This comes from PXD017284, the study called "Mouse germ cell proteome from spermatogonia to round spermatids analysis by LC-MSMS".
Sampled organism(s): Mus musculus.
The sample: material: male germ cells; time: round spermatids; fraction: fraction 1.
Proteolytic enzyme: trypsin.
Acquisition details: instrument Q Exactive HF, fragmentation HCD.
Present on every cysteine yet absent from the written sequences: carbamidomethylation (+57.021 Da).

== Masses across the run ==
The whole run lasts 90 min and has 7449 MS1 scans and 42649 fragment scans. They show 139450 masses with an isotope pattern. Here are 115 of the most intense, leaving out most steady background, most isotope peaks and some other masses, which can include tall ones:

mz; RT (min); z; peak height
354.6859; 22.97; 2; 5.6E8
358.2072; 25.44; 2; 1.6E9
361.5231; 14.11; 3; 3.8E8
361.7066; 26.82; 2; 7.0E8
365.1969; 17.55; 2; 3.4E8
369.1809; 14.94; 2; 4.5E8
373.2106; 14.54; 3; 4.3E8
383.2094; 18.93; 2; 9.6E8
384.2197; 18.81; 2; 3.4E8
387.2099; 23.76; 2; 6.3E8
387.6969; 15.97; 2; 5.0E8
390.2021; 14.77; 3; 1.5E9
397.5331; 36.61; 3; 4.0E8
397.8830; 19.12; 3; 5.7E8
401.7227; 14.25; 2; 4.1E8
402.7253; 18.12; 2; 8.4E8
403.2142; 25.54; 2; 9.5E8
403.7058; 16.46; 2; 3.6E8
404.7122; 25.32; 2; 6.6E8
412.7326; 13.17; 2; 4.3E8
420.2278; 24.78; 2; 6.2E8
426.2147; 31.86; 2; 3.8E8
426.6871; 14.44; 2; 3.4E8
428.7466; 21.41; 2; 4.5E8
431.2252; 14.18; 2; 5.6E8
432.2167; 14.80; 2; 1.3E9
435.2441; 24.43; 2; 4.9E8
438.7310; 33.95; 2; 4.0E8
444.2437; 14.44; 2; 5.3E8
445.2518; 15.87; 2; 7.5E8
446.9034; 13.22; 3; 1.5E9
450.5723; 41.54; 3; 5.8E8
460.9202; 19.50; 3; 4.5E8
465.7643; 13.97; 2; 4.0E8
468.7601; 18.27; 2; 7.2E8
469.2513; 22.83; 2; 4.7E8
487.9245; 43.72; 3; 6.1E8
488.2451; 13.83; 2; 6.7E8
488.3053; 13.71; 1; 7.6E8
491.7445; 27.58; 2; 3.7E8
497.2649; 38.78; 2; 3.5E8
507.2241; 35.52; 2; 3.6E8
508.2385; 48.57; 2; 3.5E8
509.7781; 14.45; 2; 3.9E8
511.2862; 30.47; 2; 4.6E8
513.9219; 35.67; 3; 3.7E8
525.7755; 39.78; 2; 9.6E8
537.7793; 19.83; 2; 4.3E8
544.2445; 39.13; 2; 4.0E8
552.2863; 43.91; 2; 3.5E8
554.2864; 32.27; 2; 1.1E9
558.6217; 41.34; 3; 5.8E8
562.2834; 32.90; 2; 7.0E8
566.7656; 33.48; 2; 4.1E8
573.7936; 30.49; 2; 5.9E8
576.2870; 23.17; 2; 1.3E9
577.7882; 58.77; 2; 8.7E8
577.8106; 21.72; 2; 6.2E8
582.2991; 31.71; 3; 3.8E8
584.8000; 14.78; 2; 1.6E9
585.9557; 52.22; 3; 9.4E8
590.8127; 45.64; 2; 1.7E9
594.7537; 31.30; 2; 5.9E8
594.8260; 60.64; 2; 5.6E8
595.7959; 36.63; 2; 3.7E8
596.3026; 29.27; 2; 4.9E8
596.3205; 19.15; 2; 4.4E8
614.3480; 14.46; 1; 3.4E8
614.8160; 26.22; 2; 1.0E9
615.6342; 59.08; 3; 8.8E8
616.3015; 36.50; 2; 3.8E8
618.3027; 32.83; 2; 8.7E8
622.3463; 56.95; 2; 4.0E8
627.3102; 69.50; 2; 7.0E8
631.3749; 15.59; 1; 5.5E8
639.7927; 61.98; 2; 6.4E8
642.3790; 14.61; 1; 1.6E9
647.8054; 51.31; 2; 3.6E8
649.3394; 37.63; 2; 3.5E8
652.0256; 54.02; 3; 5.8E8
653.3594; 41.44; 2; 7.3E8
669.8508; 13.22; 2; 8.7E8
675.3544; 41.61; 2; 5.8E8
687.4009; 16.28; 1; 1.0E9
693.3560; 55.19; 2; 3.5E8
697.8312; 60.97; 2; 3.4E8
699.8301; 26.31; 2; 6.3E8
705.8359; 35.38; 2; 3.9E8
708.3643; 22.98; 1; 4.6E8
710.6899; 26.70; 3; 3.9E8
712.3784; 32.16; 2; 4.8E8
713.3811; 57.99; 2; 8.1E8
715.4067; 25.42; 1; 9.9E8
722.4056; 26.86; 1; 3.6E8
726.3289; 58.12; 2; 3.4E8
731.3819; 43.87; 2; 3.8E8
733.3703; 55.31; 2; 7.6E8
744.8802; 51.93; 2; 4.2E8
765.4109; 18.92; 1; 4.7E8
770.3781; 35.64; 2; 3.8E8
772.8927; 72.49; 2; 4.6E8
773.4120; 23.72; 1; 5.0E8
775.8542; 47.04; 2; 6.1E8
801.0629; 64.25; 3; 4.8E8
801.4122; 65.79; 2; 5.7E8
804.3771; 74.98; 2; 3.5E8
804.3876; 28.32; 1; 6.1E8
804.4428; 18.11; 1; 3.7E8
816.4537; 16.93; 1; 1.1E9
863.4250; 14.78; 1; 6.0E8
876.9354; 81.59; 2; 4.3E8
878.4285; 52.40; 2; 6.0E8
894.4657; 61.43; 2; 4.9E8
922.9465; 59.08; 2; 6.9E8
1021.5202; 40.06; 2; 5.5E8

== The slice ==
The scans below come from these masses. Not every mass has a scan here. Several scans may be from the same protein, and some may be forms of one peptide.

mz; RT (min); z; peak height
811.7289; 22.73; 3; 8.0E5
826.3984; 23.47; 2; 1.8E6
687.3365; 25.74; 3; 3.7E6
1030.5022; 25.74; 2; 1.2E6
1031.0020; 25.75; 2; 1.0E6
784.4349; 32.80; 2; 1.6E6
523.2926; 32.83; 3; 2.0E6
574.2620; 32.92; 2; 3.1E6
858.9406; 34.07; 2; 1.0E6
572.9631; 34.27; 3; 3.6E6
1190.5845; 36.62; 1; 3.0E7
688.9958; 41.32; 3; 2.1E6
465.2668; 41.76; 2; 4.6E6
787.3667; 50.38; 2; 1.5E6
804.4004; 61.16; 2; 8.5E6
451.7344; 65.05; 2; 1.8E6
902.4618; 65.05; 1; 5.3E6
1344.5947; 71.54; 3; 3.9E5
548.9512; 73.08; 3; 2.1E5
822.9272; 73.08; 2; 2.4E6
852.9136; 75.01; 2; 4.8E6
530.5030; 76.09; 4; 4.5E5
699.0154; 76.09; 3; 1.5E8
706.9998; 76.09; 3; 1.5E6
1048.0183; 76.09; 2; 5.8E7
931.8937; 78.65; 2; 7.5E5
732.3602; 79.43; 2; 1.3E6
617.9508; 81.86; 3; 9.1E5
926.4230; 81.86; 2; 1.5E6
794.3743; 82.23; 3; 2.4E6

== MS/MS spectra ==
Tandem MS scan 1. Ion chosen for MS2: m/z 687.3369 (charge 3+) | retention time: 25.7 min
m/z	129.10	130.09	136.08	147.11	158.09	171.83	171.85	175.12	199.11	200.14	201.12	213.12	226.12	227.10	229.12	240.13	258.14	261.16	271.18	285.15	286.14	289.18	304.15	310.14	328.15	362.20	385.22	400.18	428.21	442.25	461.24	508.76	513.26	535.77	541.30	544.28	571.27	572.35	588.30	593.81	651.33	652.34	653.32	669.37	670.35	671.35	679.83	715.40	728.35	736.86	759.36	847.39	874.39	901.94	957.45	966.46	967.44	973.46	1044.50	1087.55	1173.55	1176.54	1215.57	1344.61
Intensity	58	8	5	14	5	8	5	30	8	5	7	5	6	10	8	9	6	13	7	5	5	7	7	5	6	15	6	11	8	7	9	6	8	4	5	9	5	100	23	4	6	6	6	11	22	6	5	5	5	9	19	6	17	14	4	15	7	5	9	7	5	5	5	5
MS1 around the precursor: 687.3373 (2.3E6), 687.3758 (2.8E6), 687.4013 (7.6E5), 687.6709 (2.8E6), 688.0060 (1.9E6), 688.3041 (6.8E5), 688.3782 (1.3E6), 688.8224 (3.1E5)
Fragment annotation:
ion	m/z
y1+ +K	147.11
y2+ +N	261.16
y3+ +T	362.20
y5+ +PE	588.30
y7+ +GN	759.36
y8+ +D	874.39
y9+ +V	973.46
y10+ +A	1044.50
y17++	901.94
y18++ +E	966.46
b2+ +KE	258.14
b9++	508.76
b10+ +A	1087.55
b10++	544.28
b11++ +V	593.81
b12++ +D	651.33
b13++ +G	679.83
b14++ +N	736.86
b18++	957.45
y1-H2O+	129.10
y1-NH3+	130.09
y5-NH3+	571.27
y5-NH3++	286.14
b2-H2O+	240.13
b5-NH3++	285.15
b10-NH3++	535.77
b14-NH3++	728.35
PET-H2O internal	310.14
PET internal	328.15
Top candidate: KETARPGFEAVDGNPETNK - near certain, 99%

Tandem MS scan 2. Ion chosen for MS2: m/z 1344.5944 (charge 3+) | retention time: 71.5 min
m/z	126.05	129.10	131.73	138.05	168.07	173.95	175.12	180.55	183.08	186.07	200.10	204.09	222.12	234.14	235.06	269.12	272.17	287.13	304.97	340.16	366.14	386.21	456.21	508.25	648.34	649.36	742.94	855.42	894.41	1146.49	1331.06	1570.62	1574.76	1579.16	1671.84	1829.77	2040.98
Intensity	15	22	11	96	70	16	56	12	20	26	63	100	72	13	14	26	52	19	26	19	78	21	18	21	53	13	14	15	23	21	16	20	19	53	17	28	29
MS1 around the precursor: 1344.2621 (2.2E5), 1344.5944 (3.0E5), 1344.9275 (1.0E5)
Fragment annotation:
ion	m/z
y1+ +R	175.12
y2+ +P	272.17
y3+ +N	386.21
y5+ +YV	648.34
y7+ +MD	894.41
y9+ +HD	1146.49
y16+	1829.77
y28++	1579.16
b2+ +AQ	200.10
b3+ +S	287.13
b2-NH3+	183.08
b3-H2O+	269.12
b4-H2O+	340.16
b9-H2O+	855.42
Top candidate: AQSASVESIPEVLEECTSPADHSDSASVHDMDYVNPR at M+2 - very likely, 90%

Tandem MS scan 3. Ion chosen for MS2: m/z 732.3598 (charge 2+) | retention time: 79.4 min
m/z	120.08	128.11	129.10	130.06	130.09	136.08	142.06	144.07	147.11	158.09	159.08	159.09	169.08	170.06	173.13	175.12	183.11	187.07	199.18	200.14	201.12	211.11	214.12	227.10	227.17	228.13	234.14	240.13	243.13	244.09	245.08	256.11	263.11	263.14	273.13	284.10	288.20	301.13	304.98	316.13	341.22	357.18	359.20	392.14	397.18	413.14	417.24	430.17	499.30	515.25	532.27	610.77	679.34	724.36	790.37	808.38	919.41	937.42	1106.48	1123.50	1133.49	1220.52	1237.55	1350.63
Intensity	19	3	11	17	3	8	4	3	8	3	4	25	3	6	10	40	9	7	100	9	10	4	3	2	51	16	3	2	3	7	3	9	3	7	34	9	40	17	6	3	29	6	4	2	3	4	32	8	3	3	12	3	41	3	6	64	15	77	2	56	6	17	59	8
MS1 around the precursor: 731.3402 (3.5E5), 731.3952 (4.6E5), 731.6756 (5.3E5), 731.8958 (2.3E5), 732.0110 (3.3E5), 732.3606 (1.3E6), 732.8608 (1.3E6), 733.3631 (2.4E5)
Fragment annotation:
ion	m/z
y1+ +R	175.12
y2+ +L	288.20
y3+ +E	417.24
y4+ +D	532.27
y5+ +F	679.34
y6+ +E	808.38
y7+ +E	937.42
y8+ +W	1123.50
y9+ +N	1237.55
y10+ +L	1350.63
b2+ +LL	227.17
b3+ +N	341.22
y1-NH3+	158.09
y4-NH3+	515.25
y6-H2O+	790.37
y7-H2O+	919.41
y8-NH3+	1106.48
y9-NH3+	1220.52
y9-NH3++	610.77
a2+	199.18
LN-CO internal	200.14
LN internal	228.13
EL internal	243.13
DE internal	245.08
NW-CO internal	273.13
NW internal	301.13
WE internal	316.13
EFD internal	392.14
NWE internal	430.17
Imm-F	120.08
Imm-W	159.09
Top candidate: LLNWEEFDELR - near certain, 99%

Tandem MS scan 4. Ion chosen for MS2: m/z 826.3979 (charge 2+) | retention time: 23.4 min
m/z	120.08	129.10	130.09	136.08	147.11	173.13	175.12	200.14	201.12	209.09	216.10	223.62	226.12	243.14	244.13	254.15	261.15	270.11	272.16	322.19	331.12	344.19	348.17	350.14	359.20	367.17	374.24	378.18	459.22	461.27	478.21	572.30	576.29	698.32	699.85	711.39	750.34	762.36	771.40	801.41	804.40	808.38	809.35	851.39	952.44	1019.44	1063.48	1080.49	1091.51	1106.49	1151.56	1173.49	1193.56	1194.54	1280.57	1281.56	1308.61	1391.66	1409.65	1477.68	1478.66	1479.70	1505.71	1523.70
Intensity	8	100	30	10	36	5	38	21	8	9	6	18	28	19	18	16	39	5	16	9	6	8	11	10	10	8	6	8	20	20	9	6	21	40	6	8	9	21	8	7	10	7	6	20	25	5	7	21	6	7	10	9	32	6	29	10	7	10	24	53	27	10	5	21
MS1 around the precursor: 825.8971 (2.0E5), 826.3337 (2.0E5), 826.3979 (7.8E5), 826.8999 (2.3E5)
Fragment annotation:
ion	m/z
y1+ +K	147.11
y2+ +N	261.15
y3+ +L	374.24
y4+ +S	461.27
y6+ +CE	750.34
y7+ +T	851.39
y8+ +T	952.44
y9+ +Q	1080.49
y11+ +DL	1308.61
y12+ +T	1409.65
y13+ +N	1523.70
y13++	762.36
b2+ +KN	243.14
b3+ +T	344.19
b4+ +D	459.22
b5+ +L	572.30
b7+ +QT	801.41
b12+	1391.66
y1-H2O+	129.10
y1-NH3+	130.09
y2-NH3+	244.13
y9-NH3+	1063.48
b2-NH3+	226.12
NTD internal	331.12
Top candidate: KNTDLQTTCESLNK - near certain, 99%

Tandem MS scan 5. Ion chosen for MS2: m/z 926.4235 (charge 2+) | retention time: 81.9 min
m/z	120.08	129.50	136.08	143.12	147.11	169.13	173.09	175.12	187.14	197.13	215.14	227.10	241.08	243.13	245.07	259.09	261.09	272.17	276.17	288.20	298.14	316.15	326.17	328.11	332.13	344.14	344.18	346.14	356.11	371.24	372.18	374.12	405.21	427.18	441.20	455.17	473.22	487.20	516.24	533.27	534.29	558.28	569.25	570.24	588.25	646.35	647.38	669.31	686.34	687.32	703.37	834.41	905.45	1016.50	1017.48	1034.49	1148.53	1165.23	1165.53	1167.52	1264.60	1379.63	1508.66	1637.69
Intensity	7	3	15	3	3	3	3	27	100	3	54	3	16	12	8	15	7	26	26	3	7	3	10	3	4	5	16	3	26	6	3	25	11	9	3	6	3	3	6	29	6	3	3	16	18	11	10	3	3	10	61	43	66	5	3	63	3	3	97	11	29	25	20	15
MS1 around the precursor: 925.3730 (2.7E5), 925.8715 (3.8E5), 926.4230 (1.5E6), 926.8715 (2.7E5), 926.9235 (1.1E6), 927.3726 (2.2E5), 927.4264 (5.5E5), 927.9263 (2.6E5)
Fragment annotation:
ion	m/z
y1+ +R	175.12
y2+ +T	276.17
y3+ +E	405.21
y4+ +Q	533.27
y5+ +I	646.35
y6+ +G	703.37
y7+ +M	834.41
y8+ +A	905.45
y9+ +E	1034.49
y10+ +M	1165.53
y11+ +V	1264.60
y12+ +D	1379.63
y13+ +E	1508.66
b2+ +TL	215.14
b3+ +E	344.18
b4+ +E	473.22
b5+ +D	588.25
b6+ +V	687.32
y4-NH3+	516.24
y6-NH3+	686.34
b2-H2O+	197.13
b3-H2O+	326.17
b5-H2O+	570.24
b6-H2O+	669.31
a2+	187.14
EE-H2O internal	241.08
LE internal	243.13
ED internal	245.07
EE internal	259.09
ME internal	261.09
MEA internal	332.13
DVM internal	346.14
EED-H2O internal	356.11
LEE internal	372.18
EED internal	374.12
LEED internal	487.20
Top candidate: TLEEDVMEAMGIQETR - near certain, 99%

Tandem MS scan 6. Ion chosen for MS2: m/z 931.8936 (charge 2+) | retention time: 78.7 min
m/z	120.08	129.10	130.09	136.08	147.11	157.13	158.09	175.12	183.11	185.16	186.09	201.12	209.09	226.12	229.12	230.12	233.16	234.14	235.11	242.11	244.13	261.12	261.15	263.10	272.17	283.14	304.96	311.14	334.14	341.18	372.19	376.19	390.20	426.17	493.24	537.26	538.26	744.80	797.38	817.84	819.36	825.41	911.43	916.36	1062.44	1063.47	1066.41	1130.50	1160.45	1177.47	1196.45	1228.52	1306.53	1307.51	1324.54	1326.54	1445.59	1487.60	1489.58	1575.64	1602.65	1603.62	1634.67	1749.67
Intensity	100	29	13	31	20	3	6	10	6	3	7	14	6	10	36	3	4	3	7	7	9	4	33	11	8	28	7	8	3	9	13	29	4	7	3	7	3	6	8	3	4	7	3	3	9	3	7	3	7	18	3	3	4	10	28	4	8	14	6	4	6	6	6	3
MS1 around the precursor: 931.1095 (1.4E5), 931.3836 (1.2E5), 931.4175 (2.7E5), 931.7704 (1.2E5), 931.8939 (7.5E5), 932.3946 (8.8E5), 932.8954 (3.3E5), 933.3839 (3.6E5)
Fragment annotation:
ion	m/z
y1+ +K	147.11
y2+ +N	261.15
y3+ +E	390.20
y4+ +F	537.26
y6+ +PY	797.38
y7+ +N	911.43
y8+ +E[+21.9819]	1062.44
y9+ +D	1177.47
y10+ +F	1324.54
y11+ +Y	1487.60
y12+ +F	1634.67
y12++	817.84
b2+ +ID	229.12
b3+ +F	376.19
b8+	1066.41
b10+ +PY	1326.54
b12+ +FE	1602.65
y1-H2O+	129.10
y1-NH3+	130.09
y2-NH3+	244.13
y3-H2O+	372.19
y9-NH3+	1160.45
y10-H2O+	1306.53
y10-NH3+	1307.51
a2+	201.12
DF-CO internal	235.11
PY internal	261.12
DF internal	263.10
FY-CO internal	283.14
FY internal	311.14
DFY internal	426.17
Imm-F	120.08
Imm-Y	136.08
Top candidate: IDFYFDENPYFENK and a sodium ion in place of a proton (+21.982 Da), position not fixed by the fragments - very likely, 90%

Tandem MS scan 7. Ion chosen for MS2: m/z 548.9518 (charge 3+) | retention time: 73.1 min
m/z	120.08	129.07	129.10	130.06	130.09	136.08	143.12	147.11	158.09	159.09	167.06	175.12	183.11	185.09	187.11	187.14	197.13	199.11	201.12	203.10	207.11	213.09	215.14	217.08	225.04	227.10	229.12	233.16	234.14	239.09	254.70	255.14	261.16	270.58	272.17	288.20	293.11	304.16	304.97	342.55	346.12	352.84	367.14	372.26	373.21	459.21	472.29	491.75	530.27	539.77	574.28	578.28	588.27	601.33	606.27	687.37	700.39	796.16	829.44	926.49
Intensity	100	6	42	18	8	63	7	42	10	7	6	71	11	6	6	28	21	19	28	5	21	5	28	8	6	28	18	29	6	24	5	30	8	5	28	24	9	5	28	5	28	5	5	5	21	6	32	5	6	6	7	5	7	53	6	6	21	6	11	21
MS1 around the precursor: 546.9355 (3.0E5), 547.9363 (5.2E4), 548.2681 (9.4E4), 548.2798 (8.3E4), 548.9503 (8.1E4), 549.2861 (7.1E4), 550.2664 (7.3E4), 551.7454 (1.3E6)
Fragment annotation:
ion	m/z
y1+ +R	175.12
y2+ +P	272.17
y4+ +SL	472.29
y5+ +E	601.33
y6+ +V	700.39
y7+ +E	829.44
y8+ +P	926.49
b2+ +IF	261.16
b5+ +TED	606.27
y1-NH3+	158.09
y2-NH3+	255.14
b5-H2O+	588.27
a2+	233.16
a5+	578.28
TED internal	346.12
Imm-F	120.08
Top candidate: IFTEDLPEVESLPR - near certain, 99%

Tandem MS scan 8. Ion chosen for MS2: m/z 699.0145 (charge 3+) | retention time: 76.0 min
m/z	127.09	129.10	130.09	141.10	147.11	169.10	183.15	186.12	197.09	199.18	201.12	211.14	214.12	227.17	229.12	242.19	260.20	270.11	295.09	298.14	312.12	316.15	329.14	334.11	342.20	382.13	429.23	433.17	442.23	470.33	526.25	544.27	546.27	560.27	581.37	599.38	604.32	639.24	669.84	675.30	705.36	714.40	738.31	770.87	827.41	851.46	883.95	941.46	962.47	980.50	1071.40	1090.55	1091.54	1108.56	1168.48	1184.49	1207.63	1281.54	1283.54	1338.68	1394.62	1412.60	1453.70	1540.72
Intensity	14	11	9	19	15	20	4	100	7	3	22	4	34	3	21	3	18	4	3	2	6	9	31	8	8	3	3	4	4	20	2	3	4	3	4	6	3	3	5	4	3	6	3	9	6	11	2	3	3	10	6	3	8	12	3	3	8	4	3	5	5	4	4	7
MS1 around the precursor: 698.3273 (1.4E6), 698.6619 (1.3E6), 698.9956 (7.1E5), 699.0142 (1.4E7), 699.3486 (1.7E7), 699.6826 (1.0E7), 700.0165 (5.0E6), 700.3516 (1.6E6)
Fragment annotation:
ion	m/z
y1+ +K	147.11
y2+ +L	260.20
y4+ +PI	470.33
y5+ +E	599.38
y6+ +D	714.40
y7+ +H	851.46
y8+ +E	980.50
y9+ +Q	1108.56
y10+ +V	1207.63
y10++	604.32
y11+ +M	1338.68
y11++	669.84
y12+ +D	1453.70
y13+ +S	1540.72
y13++	770.87
y14++ +L	827.41
y15++ +L	883.95
y16++ +D	941.46
b2+ +NV	214.12
b3+ +D	329.14
b4+ +L	442.23
y1-H2O+	129.10
y1-NH3+	130.09
y2-H2O+	242.19
y5-H2O+	581.37
y9-H2O+	1090.55
y9-NH3+	1091.54
y9-NH3++	546.27
b2-NH3+	197.09
b3-NH3+	312.12
a2+	186.12
PI-CO internal	183.15
LL-CO internal	199.18
LS internal	201.12
PI internal	211.14
LL internal	227.17
DL internal	229.12
LSD-H2O internal	298.14
LSD internal	316.15
SDM internal	334.11
DLL internal	342.20
EHD internal	382.13
DLLS internal	429.23
SDMV internal	433.17
Top candidate: NVDLLSDMVQEHDEPILK - near certain, 99%

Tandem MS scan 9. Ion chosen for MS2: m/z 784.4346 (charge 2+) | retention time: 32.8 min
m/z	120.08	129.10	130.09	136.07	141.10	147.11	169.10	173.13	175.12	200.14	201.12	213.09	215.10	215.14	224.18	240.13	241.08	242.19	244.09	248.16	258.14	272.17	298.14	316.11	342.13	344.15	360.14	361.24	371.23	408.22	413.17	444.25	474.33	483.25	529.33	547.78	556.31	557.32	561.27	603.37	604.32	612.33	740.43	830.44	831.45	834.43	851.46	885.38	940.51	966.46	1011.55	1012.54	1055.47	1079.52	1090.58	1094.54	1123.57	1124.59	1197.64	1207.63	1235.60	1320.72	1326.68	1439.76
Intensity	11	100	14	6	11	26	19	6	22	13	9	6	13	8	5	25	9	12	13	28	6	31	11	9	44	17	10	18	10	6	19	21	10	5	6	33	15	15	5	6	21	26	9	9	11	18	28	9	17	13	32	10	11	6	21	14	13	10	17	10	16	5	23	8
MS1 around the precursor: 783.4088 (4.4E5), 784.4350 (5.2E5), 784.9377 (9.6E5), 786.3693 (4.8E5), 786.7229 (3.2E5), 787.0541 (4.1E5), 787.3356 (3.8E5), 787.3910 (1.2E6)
Fragment annotation:
ion	m/z
y1+ +K	147.11
y2+ +T	248.16
y3+ +L	361.24
y4+ +I	474.33
y5+ +E	603.37
y6+ +H	740.43
y8+ +AE	940.51
y9+ +A	1011.55
y11+ +SV	1197.64
y12+ +E	1326.68
y13+ +L	1439.76
b2+ +KL	242.19
b3+ +E	371.23
b9++	483.25
b10+ +E	1094.54
b10++	547.78
b11+ +I	1207.63
b11++	604.32
b12+ +L	1320.72
y1-H2O+	129.10
y1-NH3+	130.09
y7-H2O+	851.46
b2-H2O+	224.18
SVA-H2O internal	240.13
SVA internal	258.14
Top candidate: KLESVAAEHEILTK - near certain, 99%

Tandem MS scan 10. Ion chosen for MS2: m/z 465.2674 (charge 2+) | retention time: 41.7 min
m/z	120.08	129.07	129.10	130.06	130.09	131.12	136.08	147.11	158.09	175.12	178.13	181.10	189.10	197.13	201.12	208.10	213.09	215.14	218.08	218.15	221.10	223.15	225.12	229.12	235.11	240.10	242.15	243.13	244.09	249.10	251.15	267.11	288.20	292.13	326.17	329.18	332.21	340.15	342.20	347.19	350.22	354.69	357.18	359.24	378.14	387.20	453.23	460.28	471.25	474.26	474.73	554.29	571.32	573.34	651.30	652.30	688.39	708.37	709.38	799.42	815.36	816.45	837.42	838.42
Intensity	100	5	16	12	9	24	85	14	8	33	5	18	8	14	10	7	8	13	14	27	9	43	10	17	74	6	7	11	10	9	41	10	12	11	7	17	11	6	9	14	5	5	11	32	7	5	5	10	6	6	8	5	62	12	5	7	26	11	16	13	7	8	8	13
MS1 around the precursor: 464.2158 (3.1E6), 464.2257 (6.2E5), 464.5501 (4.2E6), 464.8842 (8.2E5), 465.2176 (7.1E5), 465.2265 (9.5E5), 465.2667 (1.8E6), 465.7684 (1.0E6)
Fragment annotation:
ion	m/z
y1+ +K	147.11
y2+ +A	218.15
y3+ +E	347.19
y4+ +L	460.28
y6+ +DL	688.39
y7+ +Q	816.45
b2+ +LQ	242.15
b3+ +D	357.18
y1-H2O+	129.10
y1-NH3+	130.09
y2-NH3+	201.12
y7-NH3+	799.42
b2-NH3+	225.12
b3-NH3+	340.15
b4-NH3+	453.23
a3+	329.18
Top candidate: LQDLLEAK - near certain, 99%

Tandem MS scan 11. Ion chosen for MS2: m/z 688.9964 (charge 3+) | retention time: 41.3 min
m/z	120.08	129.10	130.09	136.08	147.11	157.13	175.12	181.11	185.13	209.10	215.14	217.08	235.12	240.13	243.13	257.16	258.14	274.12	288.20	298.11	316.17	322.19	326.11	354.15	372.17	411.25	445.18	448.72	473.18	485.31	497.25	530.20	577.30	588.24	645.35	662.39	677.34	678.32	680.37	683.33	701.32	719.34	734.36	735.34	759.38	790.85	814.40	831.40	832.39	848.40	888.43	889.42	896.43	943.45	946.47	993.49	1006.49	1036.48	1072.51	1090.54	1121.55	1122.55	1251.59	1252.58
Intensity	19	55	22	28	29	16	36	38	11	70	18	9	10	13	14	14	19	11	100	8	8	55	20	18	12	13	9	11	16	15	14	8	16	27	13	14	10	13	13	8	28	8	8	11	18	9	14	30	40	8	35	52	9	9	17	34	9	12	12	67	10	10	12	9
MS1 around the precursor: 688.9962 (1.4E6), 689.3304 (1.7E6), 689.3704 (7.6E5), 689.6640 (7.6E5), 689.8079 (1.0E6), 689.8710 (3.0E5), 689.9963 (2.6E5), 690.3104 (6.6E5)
Fragment annotation:
ion	m/z
y1+ +K	147.11
y4+ +PLQ	485.31
y5+ +C	645.35
y6+ +N	759.38
y7+ +H	896.43
y7++	448.72
y8+ +P	993.49
y8++	497.25
y9+ +E	1122.55
y10+ +E	1251.59
b2+ +HA	209.10
b3+ +Y	372.17
b5+ +SE	588.24
b6+ +I	701.32
b7+ +L	814.40
b8+ +E	943.45
b9+ +E	1072.51
b13++	790.85
y1-H2O+	129.10
y1-NH3+	130.09
y2-H2O+	257.16
y2-NH3+	258.14
b3-H2O+	354.15
a2+	181.11
precursor-NH3+++	683.33
Imm-Y	136.08
Top candidate: HAYSEILEEPHNCPLQK - near certain, 99%

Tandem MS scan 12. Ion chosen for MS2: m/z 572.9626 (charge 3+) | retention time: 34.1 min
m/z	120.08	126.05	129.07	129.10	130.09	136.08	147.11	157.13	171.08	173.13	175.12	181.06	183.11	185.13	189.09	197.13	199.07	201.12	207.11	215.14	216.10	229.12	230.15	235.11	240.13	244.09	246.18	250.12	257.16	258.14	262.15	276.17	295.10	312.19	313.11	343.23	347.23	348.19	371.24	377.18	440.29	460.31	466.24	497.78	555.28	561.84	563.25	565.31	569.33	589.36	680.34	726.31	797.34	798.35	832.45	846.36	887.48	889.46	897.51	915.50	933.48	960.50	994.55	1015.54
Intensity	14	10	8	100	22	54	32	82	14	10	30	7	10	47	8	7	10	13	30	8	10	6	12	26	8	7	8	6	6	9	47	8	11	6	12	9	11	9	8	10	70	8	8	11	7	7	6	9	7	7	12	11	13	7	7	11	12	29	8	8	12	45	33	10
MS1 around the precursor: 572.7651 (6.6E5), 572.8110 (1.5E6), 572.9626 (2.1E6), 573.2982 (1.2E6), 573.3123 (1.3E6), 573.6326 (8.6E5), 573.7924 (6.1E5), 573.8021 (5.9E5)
Fragment annotation:
ion	m/z
y1+ +K	147.11
y2+ +V	246.18
y3+ +P	343.23
y4+ +P	440.29
y5+ +E	569.33
y9+	897.51
y10+ +P	994.55
y10++	497.78
y11++ +K	561.84
y1-H2O+	129.10
y1-NH3+	130.09
y5-H2O++	276.17
b2-H2O+	199.07
b3-H2O+	313.11
a2+	189.09
GGT internal	216.10
PGGTLE internal	555.28
Imm-Y	136.08
Top candidate: ESNYTKPGGTLEPPVK - near certain, 99%

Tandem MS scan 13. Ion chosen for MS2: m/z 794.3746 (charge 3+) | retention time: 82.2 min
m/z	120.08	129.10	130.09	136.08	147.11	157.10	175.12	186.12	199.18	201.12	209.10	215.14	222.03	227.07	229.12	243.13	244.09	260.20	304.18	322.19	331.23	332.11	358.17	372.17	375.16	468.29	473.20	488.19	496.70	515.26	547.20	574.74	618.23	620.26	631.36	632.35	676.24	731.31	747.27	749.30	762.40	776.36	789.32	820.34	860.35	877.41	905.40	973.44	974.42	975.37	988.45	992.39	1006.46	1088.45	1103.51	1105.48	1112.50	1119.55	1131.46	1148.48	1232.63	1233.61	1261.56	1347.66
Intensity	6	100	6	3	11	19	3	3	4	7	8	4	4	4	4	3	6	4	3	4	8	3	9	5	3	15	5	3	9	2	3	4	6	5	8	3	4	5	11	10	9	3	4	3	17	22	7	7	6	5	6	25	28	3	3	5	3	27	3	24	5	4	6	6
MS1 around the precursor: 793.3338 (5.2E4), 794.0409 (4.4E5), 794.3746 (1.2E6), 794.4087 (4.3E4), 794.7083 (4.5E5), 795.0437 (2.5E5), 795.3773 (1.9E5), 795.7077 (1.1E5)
Fragment annotation:
ion	m/z
y1+ +K	147.11
y2+ +I	260.20
y3+ +A	331.23
y4+ +H	468.29
y5+ +Y	631.36
y6+ +M	762.40
y7+ +D	877.41
y8+ +E	1006.46
y9+ +L	1119.55
y10+ +I	1232.63
y11+ +D	1347.66
y19++	1112.50
b2+ +GV	157.10
b8+	776.36
b9+ +E	905.40
b11+ +QD	1148.48
b11++	574.74
b12+ +I	1261.56
y1-NH3+	130.09
y8-H2O+	988.45
y19-H2O++	1103.51
b11-NH3+	1131.46
a2+	129.10
GK internal	186.12
DI-CO internal	201.12
HA internal	209.10
LE-CO internal	215.14
DI internal	229.12
LE internal	243.13
QD internal	244.09
HAI internal	322.19
N[+0.9840]GGK internal	358.17
YHA internal	372.17
DMYH internal	547.20
Imm-F	120.08
Imm-Y	136.08
Top candidate: GVN[+0.9840]GGKDFEQDILEDMYHAIK at M+1 - very likely, 90%

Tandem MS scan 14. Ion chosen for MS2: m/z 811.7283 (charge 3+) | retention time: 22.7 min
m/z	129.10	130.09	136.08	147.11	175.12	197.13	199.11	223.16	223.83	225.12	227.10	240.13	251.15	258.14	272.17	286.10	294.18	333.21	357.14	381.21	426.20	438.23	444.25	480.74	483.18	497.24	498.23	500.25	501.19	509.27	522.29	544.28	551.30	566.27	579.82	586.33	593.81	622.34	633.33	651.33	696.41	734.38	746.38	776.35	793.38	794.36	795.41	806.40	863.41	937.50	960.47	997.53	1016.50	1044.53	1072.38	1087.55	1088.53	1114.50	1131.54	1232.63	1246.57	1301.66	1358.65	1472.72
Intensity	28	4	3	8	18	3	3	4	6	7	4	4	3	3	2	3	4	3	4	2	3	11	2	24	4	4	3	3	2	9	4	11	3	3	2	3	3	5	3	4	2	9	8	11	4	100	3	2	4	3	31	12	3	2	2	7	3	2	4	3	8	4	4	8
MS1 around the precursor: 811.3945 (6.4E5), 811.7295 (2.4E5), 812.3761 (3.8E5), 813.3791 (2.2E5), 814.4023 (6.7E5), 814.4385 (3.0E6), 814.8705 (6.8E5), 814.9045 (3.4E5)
Fragment annotation:
ion	m/z
y1+ +R	175.12
y5+	633.33
y6+ +T	734.38
y7+ +E	863.41
y8+ +P	960.47
y8++	480.74
y10+ +GN	1131.54
y10++	566.27
y11+ +D	1246.57
b2+ +KE	258.14
b5+ +TAR	586.33
b8++ +PGF	444.25
b9+ +E	1016.50
b10+ +A	1087.55
b10++	544.28
b11++ +V	593.81
b12+ +D	1301.66
b12++	651.33
b13+ +G	1358.65
b14+ +N	1472.72
y10-NH3+	1114.50
b2-H2O+	240.13
b9-NH3++	500.25
Top candidate: KETARPGFEAVDGNPETNKSER at M+1 - near certain, 99%

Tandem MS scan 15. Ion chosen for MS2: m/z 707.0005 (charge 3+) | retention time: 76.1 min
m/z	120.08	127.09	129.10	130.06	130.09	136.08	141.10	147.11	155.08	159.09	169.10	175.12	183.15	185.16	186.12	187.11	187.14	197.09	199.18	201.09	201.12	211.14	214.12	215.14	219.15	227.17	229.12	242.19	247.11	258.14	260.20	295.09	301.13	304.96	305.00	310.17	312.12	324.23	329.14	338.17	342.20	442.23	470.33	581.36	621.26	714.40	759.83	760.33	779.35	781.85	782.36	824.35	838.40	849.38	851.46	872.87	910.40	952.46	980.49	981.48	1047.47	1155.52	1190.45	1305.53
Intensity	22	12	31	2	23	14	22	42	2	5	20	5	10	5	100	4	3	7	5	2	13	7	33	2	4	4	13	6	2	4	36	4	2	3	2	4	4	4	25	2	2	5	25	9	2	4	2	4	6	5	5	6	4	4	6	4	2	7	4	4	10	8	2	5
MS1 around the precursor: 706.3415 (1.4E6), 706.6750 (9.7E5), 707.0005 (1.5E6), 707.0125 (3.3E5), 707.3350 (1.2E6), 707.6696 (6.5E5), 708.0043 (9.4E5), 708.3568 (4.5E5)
Compared with scan 8, the neutral mass is about 23.96 Da heavier. The peaks in common include that scan's b2+, b3+, b4+, y1+, y2+, y4+, y6+ and y7+.
Fragment annotation:
ion	m/z
y1+ +K	147.11
y2+ +L	260.20
y3++ +I	187.14
y4+ +P	470.33
y6+ +DE	714.40
y7+ +H	851.46
b2+ +NV	214.12
b3+ +D	329.14
b4+ +L	442.23
y1-H2O+	129.10
y1-NH3+	130.09
y2-H2O+	242.19
y5-H2O+	581.36
b2-NH3+	197.09
b3-NH3+	312.12
a2+	186.12
PI-CO internal	183.15
LL-CO internal	199.18
LS internal	201.12
PI internal	211.14
LL internal	227.17
DL internal	229.12
PIL internal	324.23
DLL internal	342.20
Top candidate: NVDLLSDMVQEHDEPILK plus an aluminium ion in place of three protons (+23.958 Da), site not determined - very likely, 90%

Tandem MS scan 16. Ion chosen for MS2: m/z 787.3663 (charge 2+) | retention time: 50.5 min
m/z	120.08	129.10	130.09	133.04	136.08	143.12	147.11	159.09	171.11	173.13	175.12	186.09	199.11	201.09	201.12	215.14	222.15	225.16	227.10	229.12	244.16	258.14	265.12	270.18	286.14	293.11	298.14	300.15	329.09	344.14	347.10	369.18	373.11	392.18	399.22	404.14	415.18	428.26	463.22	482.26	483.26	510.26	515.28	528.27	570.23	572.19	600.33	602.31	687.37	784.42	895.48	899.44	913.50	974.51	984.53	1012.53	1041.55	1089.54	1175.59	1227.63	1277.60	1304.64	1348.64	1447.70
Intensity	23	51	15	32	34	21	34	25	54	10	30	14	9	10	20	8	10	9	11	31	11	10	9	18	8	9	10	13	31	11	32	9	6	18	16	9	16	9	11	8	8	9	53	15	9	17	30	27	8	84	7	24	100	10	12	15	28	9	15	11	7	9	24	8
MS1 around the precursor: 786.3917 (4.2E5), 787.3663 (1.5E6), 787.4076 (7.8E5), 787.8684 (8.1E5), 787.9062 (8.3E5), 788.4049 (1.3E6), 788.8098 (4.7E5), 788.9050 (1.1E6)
Fragment annotation:
ion	m/z
y1+ +K	147.11
y5+	515.28
y6+ +S	602.31
y9+ +PTL	913.50
y10+ +A	984.53
y11+ +G	1041.55
y12+ +W	1227.63
b3+ +EGC	347.10
y1-H2O+	129.10
y1-NH3+	130.09
y2-NH3+	201.12
y9-H2O+	895.48
b3-H2O+	329.09
b5-H2O+	572.19
PEA internal	298.14
PEAA internal	369.18
GCW internal	404.14
Imm-C(cam)	133.04
Imm-W	159.09
Top candidate: EGCWGAPTLSPEAAK - near certain, 99%
Further peaks fit a co-eluting peptide: VAVEYLDPSPEVQK, 2+, precursor 787.41. Ions: b2+ 171.11, b3+ 270.18, b4+ 399.22, y5+ 600.33, y6+ 687.37, y7+ 784.42, y8+ 899.44, y9+ 1012.53, y10+ 1175.59, y11+ 1304.64

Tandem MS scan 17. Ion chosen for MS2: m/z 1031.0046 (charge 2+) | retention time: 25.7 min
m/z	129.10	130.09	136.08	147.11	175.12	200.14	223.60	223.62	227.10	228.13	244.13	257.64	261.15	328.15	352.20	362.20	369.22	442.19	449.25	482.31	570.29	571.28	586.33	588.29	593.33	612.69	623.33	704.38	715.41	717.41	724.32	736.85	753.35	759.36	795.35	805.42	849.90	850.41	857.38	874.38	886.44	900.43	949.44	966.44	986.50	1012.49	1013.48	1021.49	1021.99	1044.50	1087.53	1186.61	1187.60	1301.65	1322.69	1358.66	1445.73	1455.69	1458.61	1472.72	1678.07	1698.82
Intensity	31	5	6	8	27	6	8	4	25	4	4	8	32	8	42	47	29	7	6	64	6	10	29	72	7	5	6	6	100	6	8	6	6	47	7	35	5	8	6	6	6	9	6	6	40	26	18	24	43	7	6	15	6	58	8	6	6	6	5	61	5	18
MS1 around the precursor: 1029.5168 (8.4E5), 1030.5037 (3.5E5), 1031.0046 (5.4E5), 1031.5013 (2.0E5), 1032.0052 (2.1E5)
Fragment annotation:
ion	m/z
y1+ +K	147.11
y2+ +N	261.15
y3+ +T	362.20
y5+ +PE	588.29
y7+ +GN	759.36
y8+ +D	874.38
y10+ +AV	1044.50
y18++	966.44
b5+	586.33
b10+	1087.53
b11+ +V	1186.61
b12+ +D	1301.65
b13+ +G	1358.66
b14+ +N	1472.72
b14++	736.85
b16+ +PE	1698.82
b16++	849.90
b17++ +T	900.43
y1-H2O+	129.10
y1-NH3+	130.09
y2-NH3+	244.13
y5-H2O+	570.29
y5-NH3+	571.28
b14-NH3+	1455.69
precursor-H2O++	1021.49
precursor-NH3++	1021.99
PE internal	227.10
PET internal	328.15
NPET internal	442.19
b16++ 13C	850.41
Top candidate: KETARPGFEAVDGNPETNK at M+1 - near certain, 99%

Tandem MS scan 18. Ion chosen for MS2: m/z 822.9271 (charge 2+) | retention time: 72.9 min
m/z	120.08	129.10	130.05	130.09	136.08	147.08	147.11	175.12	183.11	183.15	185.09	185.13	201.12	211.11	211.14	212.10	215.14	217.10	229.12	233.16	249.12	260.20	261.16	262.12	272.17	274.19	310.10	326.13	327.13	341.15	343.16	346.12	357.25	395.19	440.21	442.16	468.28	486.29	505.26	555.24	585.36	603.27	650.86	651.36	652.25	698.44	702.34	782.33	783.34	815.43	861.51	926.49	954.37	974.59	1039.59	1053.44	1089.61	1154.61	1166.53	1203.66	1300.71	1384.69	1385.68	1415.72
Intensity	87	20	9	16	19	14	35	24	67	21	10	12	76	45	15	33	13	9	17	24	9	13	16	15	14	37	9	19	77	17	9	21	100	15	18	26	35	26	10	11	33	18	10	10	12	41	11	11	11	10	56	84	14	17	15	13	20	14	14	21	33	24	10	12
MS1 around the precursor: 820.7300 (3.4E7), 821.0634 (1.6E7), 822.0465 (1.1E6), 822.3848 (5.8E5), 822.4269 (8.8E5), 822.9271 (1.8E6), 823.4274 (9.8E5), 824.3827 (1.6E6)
Fragment annotation:
ion	m/z
y1+ +K	147.11
y2+ +L	260.20
y3+ +P	357.25
y4+ +E	486.29
y5+ +V	585.36
y6+ +I	698.44
y7+ +Y	861.51
y8+ +L	974.59
y9+ +D	1089.61
y10+ +N	1203.66
y11+ +P	1300.71
y11++	650.86
b2+ +EV	229.12
b5+ +DPN	555.24
b7+ +DL	783.34
y1-H2O+	129.10
y1-NH3+	130.09
y4-H2O+	468.28
b2-H2O+	211.11
b3-H2O+	326.13
b6-H2O+	652.25
a2+	201.12
PL-CO internal	183.15
PL internal	211.14
PN internal	212.10
DPN internal	327.13
PNDL internal	440.21
DPND internal	442.16
PNDLY internal	603.27
Imm-Y	136.08
y11++ 13C	651.36
Top candidate: EVDPNDLYIVEPLK at M+1 - very likely, 90%

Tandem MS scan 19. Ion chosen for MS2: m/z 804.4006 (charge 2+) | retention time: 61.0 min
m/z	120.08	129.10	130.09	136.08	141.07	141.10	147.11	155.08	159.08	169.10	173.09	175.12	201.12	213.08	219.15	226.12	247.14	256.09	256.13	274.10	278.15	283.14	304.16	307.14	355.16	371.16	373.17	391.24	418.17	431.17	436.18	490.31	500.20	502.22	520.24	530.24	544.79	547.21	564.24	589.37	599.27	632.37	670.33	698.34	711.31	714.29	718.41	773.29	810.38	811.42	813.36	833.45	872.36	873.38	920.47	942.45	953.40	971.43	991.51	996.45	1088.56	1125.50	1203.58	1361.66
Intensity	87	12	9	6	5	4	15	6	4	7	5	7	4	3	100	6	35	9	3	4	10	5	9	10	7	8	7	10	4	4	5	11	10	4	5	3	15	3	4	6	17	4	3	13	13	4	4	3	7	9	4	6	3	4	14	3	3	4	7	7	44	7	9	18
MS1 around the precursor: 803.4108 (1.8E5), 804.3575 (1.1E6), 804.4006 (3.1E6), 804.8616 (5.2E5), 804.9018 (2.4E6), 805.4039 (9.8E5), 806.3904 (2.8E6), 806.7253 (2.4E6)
Fragment annotation:
ion	m/z
y1+ +K	147.11
y2+ +M	278.15
y3+ +L	391.24
y4+ +V	490.31
y5+ +V	589.37
y6+ +E	718.41
y7+ +D	833.45
y8+ +S	920.47
y9+ +A	991.51
y10+ +P	1088.56
y10++	544.79
y11+ +D	1203.58
y13+ +GT	1361.66
b2+ +FV	247.14
b3+ +G	304.16
b5+ +TD	520.24
y1-H2O+	129.10
y1-NH3+	130.09
b5-H2O+	502.22
a2+	219.15
GT-H2O internal	141.07
PA-CO internal	141.10
GT internal	159.08
PA internal	169.10
DP internal	213.08
GTD-H2O internal	256.09
PAS internal	256.13
GTD internal	274.10
GTDP internal	371.16
VGTD internal	373.17
SDEV internal	431.17
PASDE internal	500.20
PASDEV internal	599.27
Imm-F	120.08
Top candidate: FVGTDPASDEVVLMK - near certain, 99%

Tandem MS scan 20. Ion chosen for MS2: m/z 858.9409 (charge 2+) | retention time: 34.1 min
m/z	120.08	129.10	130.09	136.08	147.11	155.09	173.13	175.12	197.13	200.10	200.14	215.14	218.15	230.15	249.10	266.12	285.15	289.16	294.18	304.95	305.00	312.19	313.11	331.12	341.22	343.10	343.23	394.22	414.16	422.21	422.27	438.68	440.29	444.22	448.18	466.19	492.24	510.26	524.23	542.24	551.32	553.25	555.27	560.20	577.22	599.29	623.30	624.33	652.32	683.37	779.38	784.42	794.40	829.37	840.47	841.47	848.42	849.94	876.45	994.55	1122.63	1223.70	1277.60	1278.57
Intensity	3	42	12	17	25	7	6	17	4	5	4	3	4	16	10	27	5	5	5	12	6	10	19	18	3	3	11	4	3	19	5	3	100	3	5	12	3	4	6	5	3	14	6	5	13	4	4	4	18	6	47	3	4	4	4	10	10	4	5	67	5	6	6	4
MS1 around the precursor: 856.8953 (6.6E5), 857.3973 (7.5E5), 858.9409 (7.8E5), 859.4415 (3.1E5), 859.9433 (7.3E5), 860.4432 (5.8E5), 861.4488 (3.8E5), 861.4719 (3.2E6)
Same neutral mass as scan 12, in a different charge state and at about the same time. Recurring here: that scan's y1+, y3+, y4+ and y10+.
Fragment annotation:
ion	m/z
y1+ +K	147.11
y3+ +PV	343.23
y4+ +P	440.29
y8+	840.47
y10+ +PG	994.55
y12+ +TK	1223.70
b3+ +ESN	331.12
b12+	1277.60
y1-H2O+	129.10
y1-NH3+	130.09
y4-H2O+	422.27
y5-H2O+	551.32
b3-H2O+	313.11
b5-H2O+	577.22
precursor-H2O++	849.94
PV internal	197.13
TL internal	215.14
TK internal	230.15
PPV internal	294.18
SNYT internal	466.19
Imm-Y	136.08
Top candidate: ESNYTKPGGTLEPPVK - near certain, 99%

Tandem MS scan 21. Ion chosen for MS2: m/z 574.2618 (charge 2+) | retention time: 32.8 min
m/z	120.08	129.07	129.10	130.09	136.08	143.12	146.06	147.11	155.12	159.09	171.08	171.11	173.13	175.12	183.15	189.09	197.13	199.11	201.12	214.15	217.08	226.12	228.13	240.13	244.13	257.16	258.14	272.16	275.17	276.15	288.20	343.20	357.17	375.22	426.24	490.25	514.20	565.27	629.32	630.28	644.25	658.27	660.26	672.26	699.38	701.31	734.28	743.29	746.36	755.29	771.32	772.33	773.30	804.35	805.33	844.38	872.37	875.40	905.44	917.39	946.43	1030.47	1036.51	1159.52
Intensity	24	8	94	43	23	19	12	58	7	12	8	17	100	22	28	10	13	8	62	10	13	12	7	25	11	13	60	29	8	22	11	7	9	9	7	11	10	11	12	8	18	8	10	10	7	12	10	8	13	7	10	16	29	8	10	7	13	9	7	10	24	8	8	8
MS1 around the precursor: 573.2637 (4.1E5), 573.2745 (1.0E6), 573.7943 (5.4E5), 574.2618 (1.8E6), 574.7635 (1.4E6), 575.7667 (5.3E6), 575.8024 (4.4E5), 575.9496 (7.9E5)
Fragment annotation: nothing assigned
Top candidate: no confident match

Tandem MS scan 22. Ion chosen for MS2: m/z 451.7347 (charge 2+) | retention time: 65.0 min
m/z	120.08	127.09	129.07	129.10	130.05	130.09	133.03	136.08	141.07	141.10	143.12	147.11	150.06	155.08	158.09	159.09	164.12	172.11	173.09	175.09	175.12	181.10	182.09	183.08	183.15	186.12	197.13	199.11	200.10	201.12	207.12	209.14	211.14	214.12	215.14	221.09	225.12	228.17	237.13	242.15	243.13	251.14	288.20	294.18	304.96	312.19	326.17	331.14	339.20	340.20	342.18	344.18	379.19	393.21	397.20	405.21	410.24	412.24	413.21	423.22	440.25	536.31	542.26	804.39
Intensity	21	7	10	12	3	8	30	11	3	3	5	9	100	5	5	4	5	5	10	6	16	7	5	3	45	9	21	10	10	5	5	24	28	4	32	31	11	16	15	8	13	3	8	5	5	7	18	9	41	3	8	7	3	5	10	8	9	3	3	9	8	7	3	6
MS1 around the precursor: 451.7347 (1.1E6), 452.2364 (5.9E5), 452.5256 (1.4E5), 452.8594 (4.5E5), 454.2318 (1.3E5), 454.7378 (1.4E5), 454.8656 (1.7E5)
Fragment annotation:
ion	m/z
y1+ +M	150.06
y2+ +A	221.09
b2+ +EL	243.13
b3+ +T	344.18
y3-H2O+	331.14
y5-NH3+	542.26
b2-H2O+	225.12
b3-H2O+	326.17
b4-H2O+	423.22
b5-H2O+	536.31
a2+	215.14
LTP-H2O internal	294.18
LTP internal	312.19
PLQ internal	339.20
PLQA internal	410.24
TPLQ internal	440.25
Top candidate: ELTPLQAM - very likely, 95%

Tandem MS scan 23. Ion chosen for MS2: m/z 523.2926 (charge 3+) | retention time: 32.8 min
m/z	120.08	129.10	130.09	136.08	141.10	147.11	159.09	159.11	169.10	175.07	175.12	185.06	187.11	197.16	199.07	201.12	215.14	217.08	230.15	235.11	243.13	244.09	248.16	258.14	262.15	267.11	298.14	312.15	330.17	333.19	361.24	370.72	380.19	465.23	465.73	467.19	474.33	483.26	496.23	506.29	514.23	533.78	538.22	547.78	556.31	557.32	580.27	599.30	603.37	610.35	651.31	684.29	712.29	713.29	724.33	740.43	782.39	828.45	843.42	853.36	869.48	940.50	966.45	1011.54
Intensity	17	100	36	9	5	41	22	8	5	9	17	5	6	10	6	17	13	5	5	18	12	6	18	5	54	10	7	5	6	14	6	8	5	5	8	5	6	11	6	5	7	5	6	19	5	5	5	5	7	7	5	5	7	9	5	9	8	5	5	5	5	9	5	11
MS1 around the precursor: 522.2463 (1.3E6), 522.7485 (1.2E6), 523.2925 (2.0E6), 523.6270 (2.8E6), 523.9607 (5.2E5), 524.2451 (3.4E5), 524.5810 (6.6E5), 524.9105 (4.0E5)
Same neutral mass as scan 9, in a different charge state and at about the same time. The peaks in common include scan 9's y1+, y2+, y3+, y4+, y5+, y6+, y8+ and y9+.
Fragment annotation:
ion	m/z
y1+ +K	147.11
y2+ +T	248.16
y3+ +L	361.24
y4+ +I	474.33
y5+ +E	603.37
y6+ +H	740.43
y6++	370.72
y7+ +E	869.48
y8+ +A	940.50
y9+ +A	1011.54
y9++	506.29
b5+	557.32
b8+ +AAE	828.45
b9++ +H	483.26
b10++ +E	547.78
y1-H2O+	129.10
y1-NH3+	130.09
y2-H2O+	230.15
b6-H2O+	610.35
SVA internal	258.14
LES internal	330.17
HEI internal	380.19
AEHE internal	467.19
Top candidate: KLESVAAEHEILTK - near certain, 99%

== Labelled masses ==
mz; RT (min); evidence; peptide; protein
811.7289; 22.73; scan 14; KETARPGFEAVDGNPETNKSER at M+1; Gbf1
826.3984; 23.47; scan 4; KNTDLQTTCESLNK; Cip2a
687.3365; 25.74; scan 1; KETARPGFEAVDGNPETNK; Gbf1
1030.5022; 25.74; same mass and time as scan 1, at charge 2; KETARPGFEAVDGNPETNK; Gbf1
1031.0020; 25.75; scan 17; KETARPGFEAVDGNPETNK at M+1; Gbf1
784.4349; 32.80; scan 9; KLESVAAEHEILTK; Cip2a
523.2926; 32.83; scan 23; KLESVAAEHEILTK; Cip2a
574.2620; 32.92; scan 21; unassigned; -
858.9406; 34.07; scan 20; ESNYTKPGGTLEPPVK; Nit1
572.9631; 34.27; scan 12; ESNYTKPGGTLEPPVK; Nit1
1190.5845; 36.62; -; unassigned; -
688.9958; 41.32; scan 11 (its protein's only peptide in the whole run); HAYSEILEEPHNCPLQK; Ctc1 (rests on one peptide)
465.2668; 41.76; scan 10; LQDLLEAK; Cip2a
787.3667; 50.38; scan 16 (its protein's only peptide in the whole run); EGCWGAPTLSPEAAK; Ints5 (rests on one peptide)
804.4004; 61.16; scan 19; FVGTDPASDEVVLMK; Gbf1
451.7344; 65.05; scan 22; ELTPLQAM; Wbp11
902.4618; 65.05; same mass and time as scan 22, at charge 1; ELTPLQAM; Wbp11
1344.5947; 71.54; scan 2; AQSASVESIPEVLEECTSPADHSDSASVHDMDYVNPR at M+2; Gbf1
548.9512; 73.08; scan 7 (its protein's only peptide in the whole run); IFTEDLPEVESLPR; Vps39 (rests on one peptide)
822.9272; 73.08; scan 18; EVDPNDLYIVEPLK at M+1; -
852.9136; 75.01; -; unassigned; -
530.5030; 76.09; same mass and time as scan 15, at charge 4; NVDLLSDMVQEHDEPILK with an aluminium ion in place of three protons (+23.958 Da); the site is not settled; Nap1l1
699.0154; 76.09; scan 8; NVDLLSDMVQEHDEPILK; Nap1l1
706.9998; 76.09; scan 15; NVDLLSDMVQEHDEPILK with an aluminium ion in place of three protons (+23.958 Da); the site is not settled; Nap1l1
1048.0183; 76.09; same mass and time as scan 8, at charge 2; NVDLLSDMVQEHDEPILK; Nap1l1
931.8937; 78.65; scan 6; IDFYFDENPYFENK, carrying a sodium ion in place of a proton (+21.982 Da) at an undetermined site; Set
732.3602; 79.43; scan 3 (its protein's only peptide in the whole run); LLNWEEFDELR; Uncharacterized protein C8orf74 homolog (Q80ZQ3) (rests on one peptide)
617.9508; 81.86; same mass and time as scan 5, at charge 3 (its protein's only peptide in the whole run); TLEEDVMEAMGIQETR; Mrpl24 (rests on one peptide)
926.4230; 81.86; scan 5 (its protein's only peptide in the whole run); TLEEDVMEAMGIQETR; Mrpl24 (rests on one peptide)
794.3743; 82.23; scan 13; GVN[+0.9840]GGKDFEQDILEDMYHAIK at M+1; Gbf1

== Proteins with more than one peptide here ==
- Scans 1, 2, 13, 14, 17 and 19: 5 peptides of Golgi-specific brefeldin A-resistance guanine nucleotide exchange factor 1 (Gbf1, Q6DFZ1). These scans cover residues 121-135, 345-381, 606-627 and 860-880 of its 1861 residues.
- Scans 4, 9, 10 and 23: 3 peptides of Protein CIP2A (Cip2a, Q8BWY9). These scans cover residues 642-649, 718-731 and 746-759 of its 907 residues.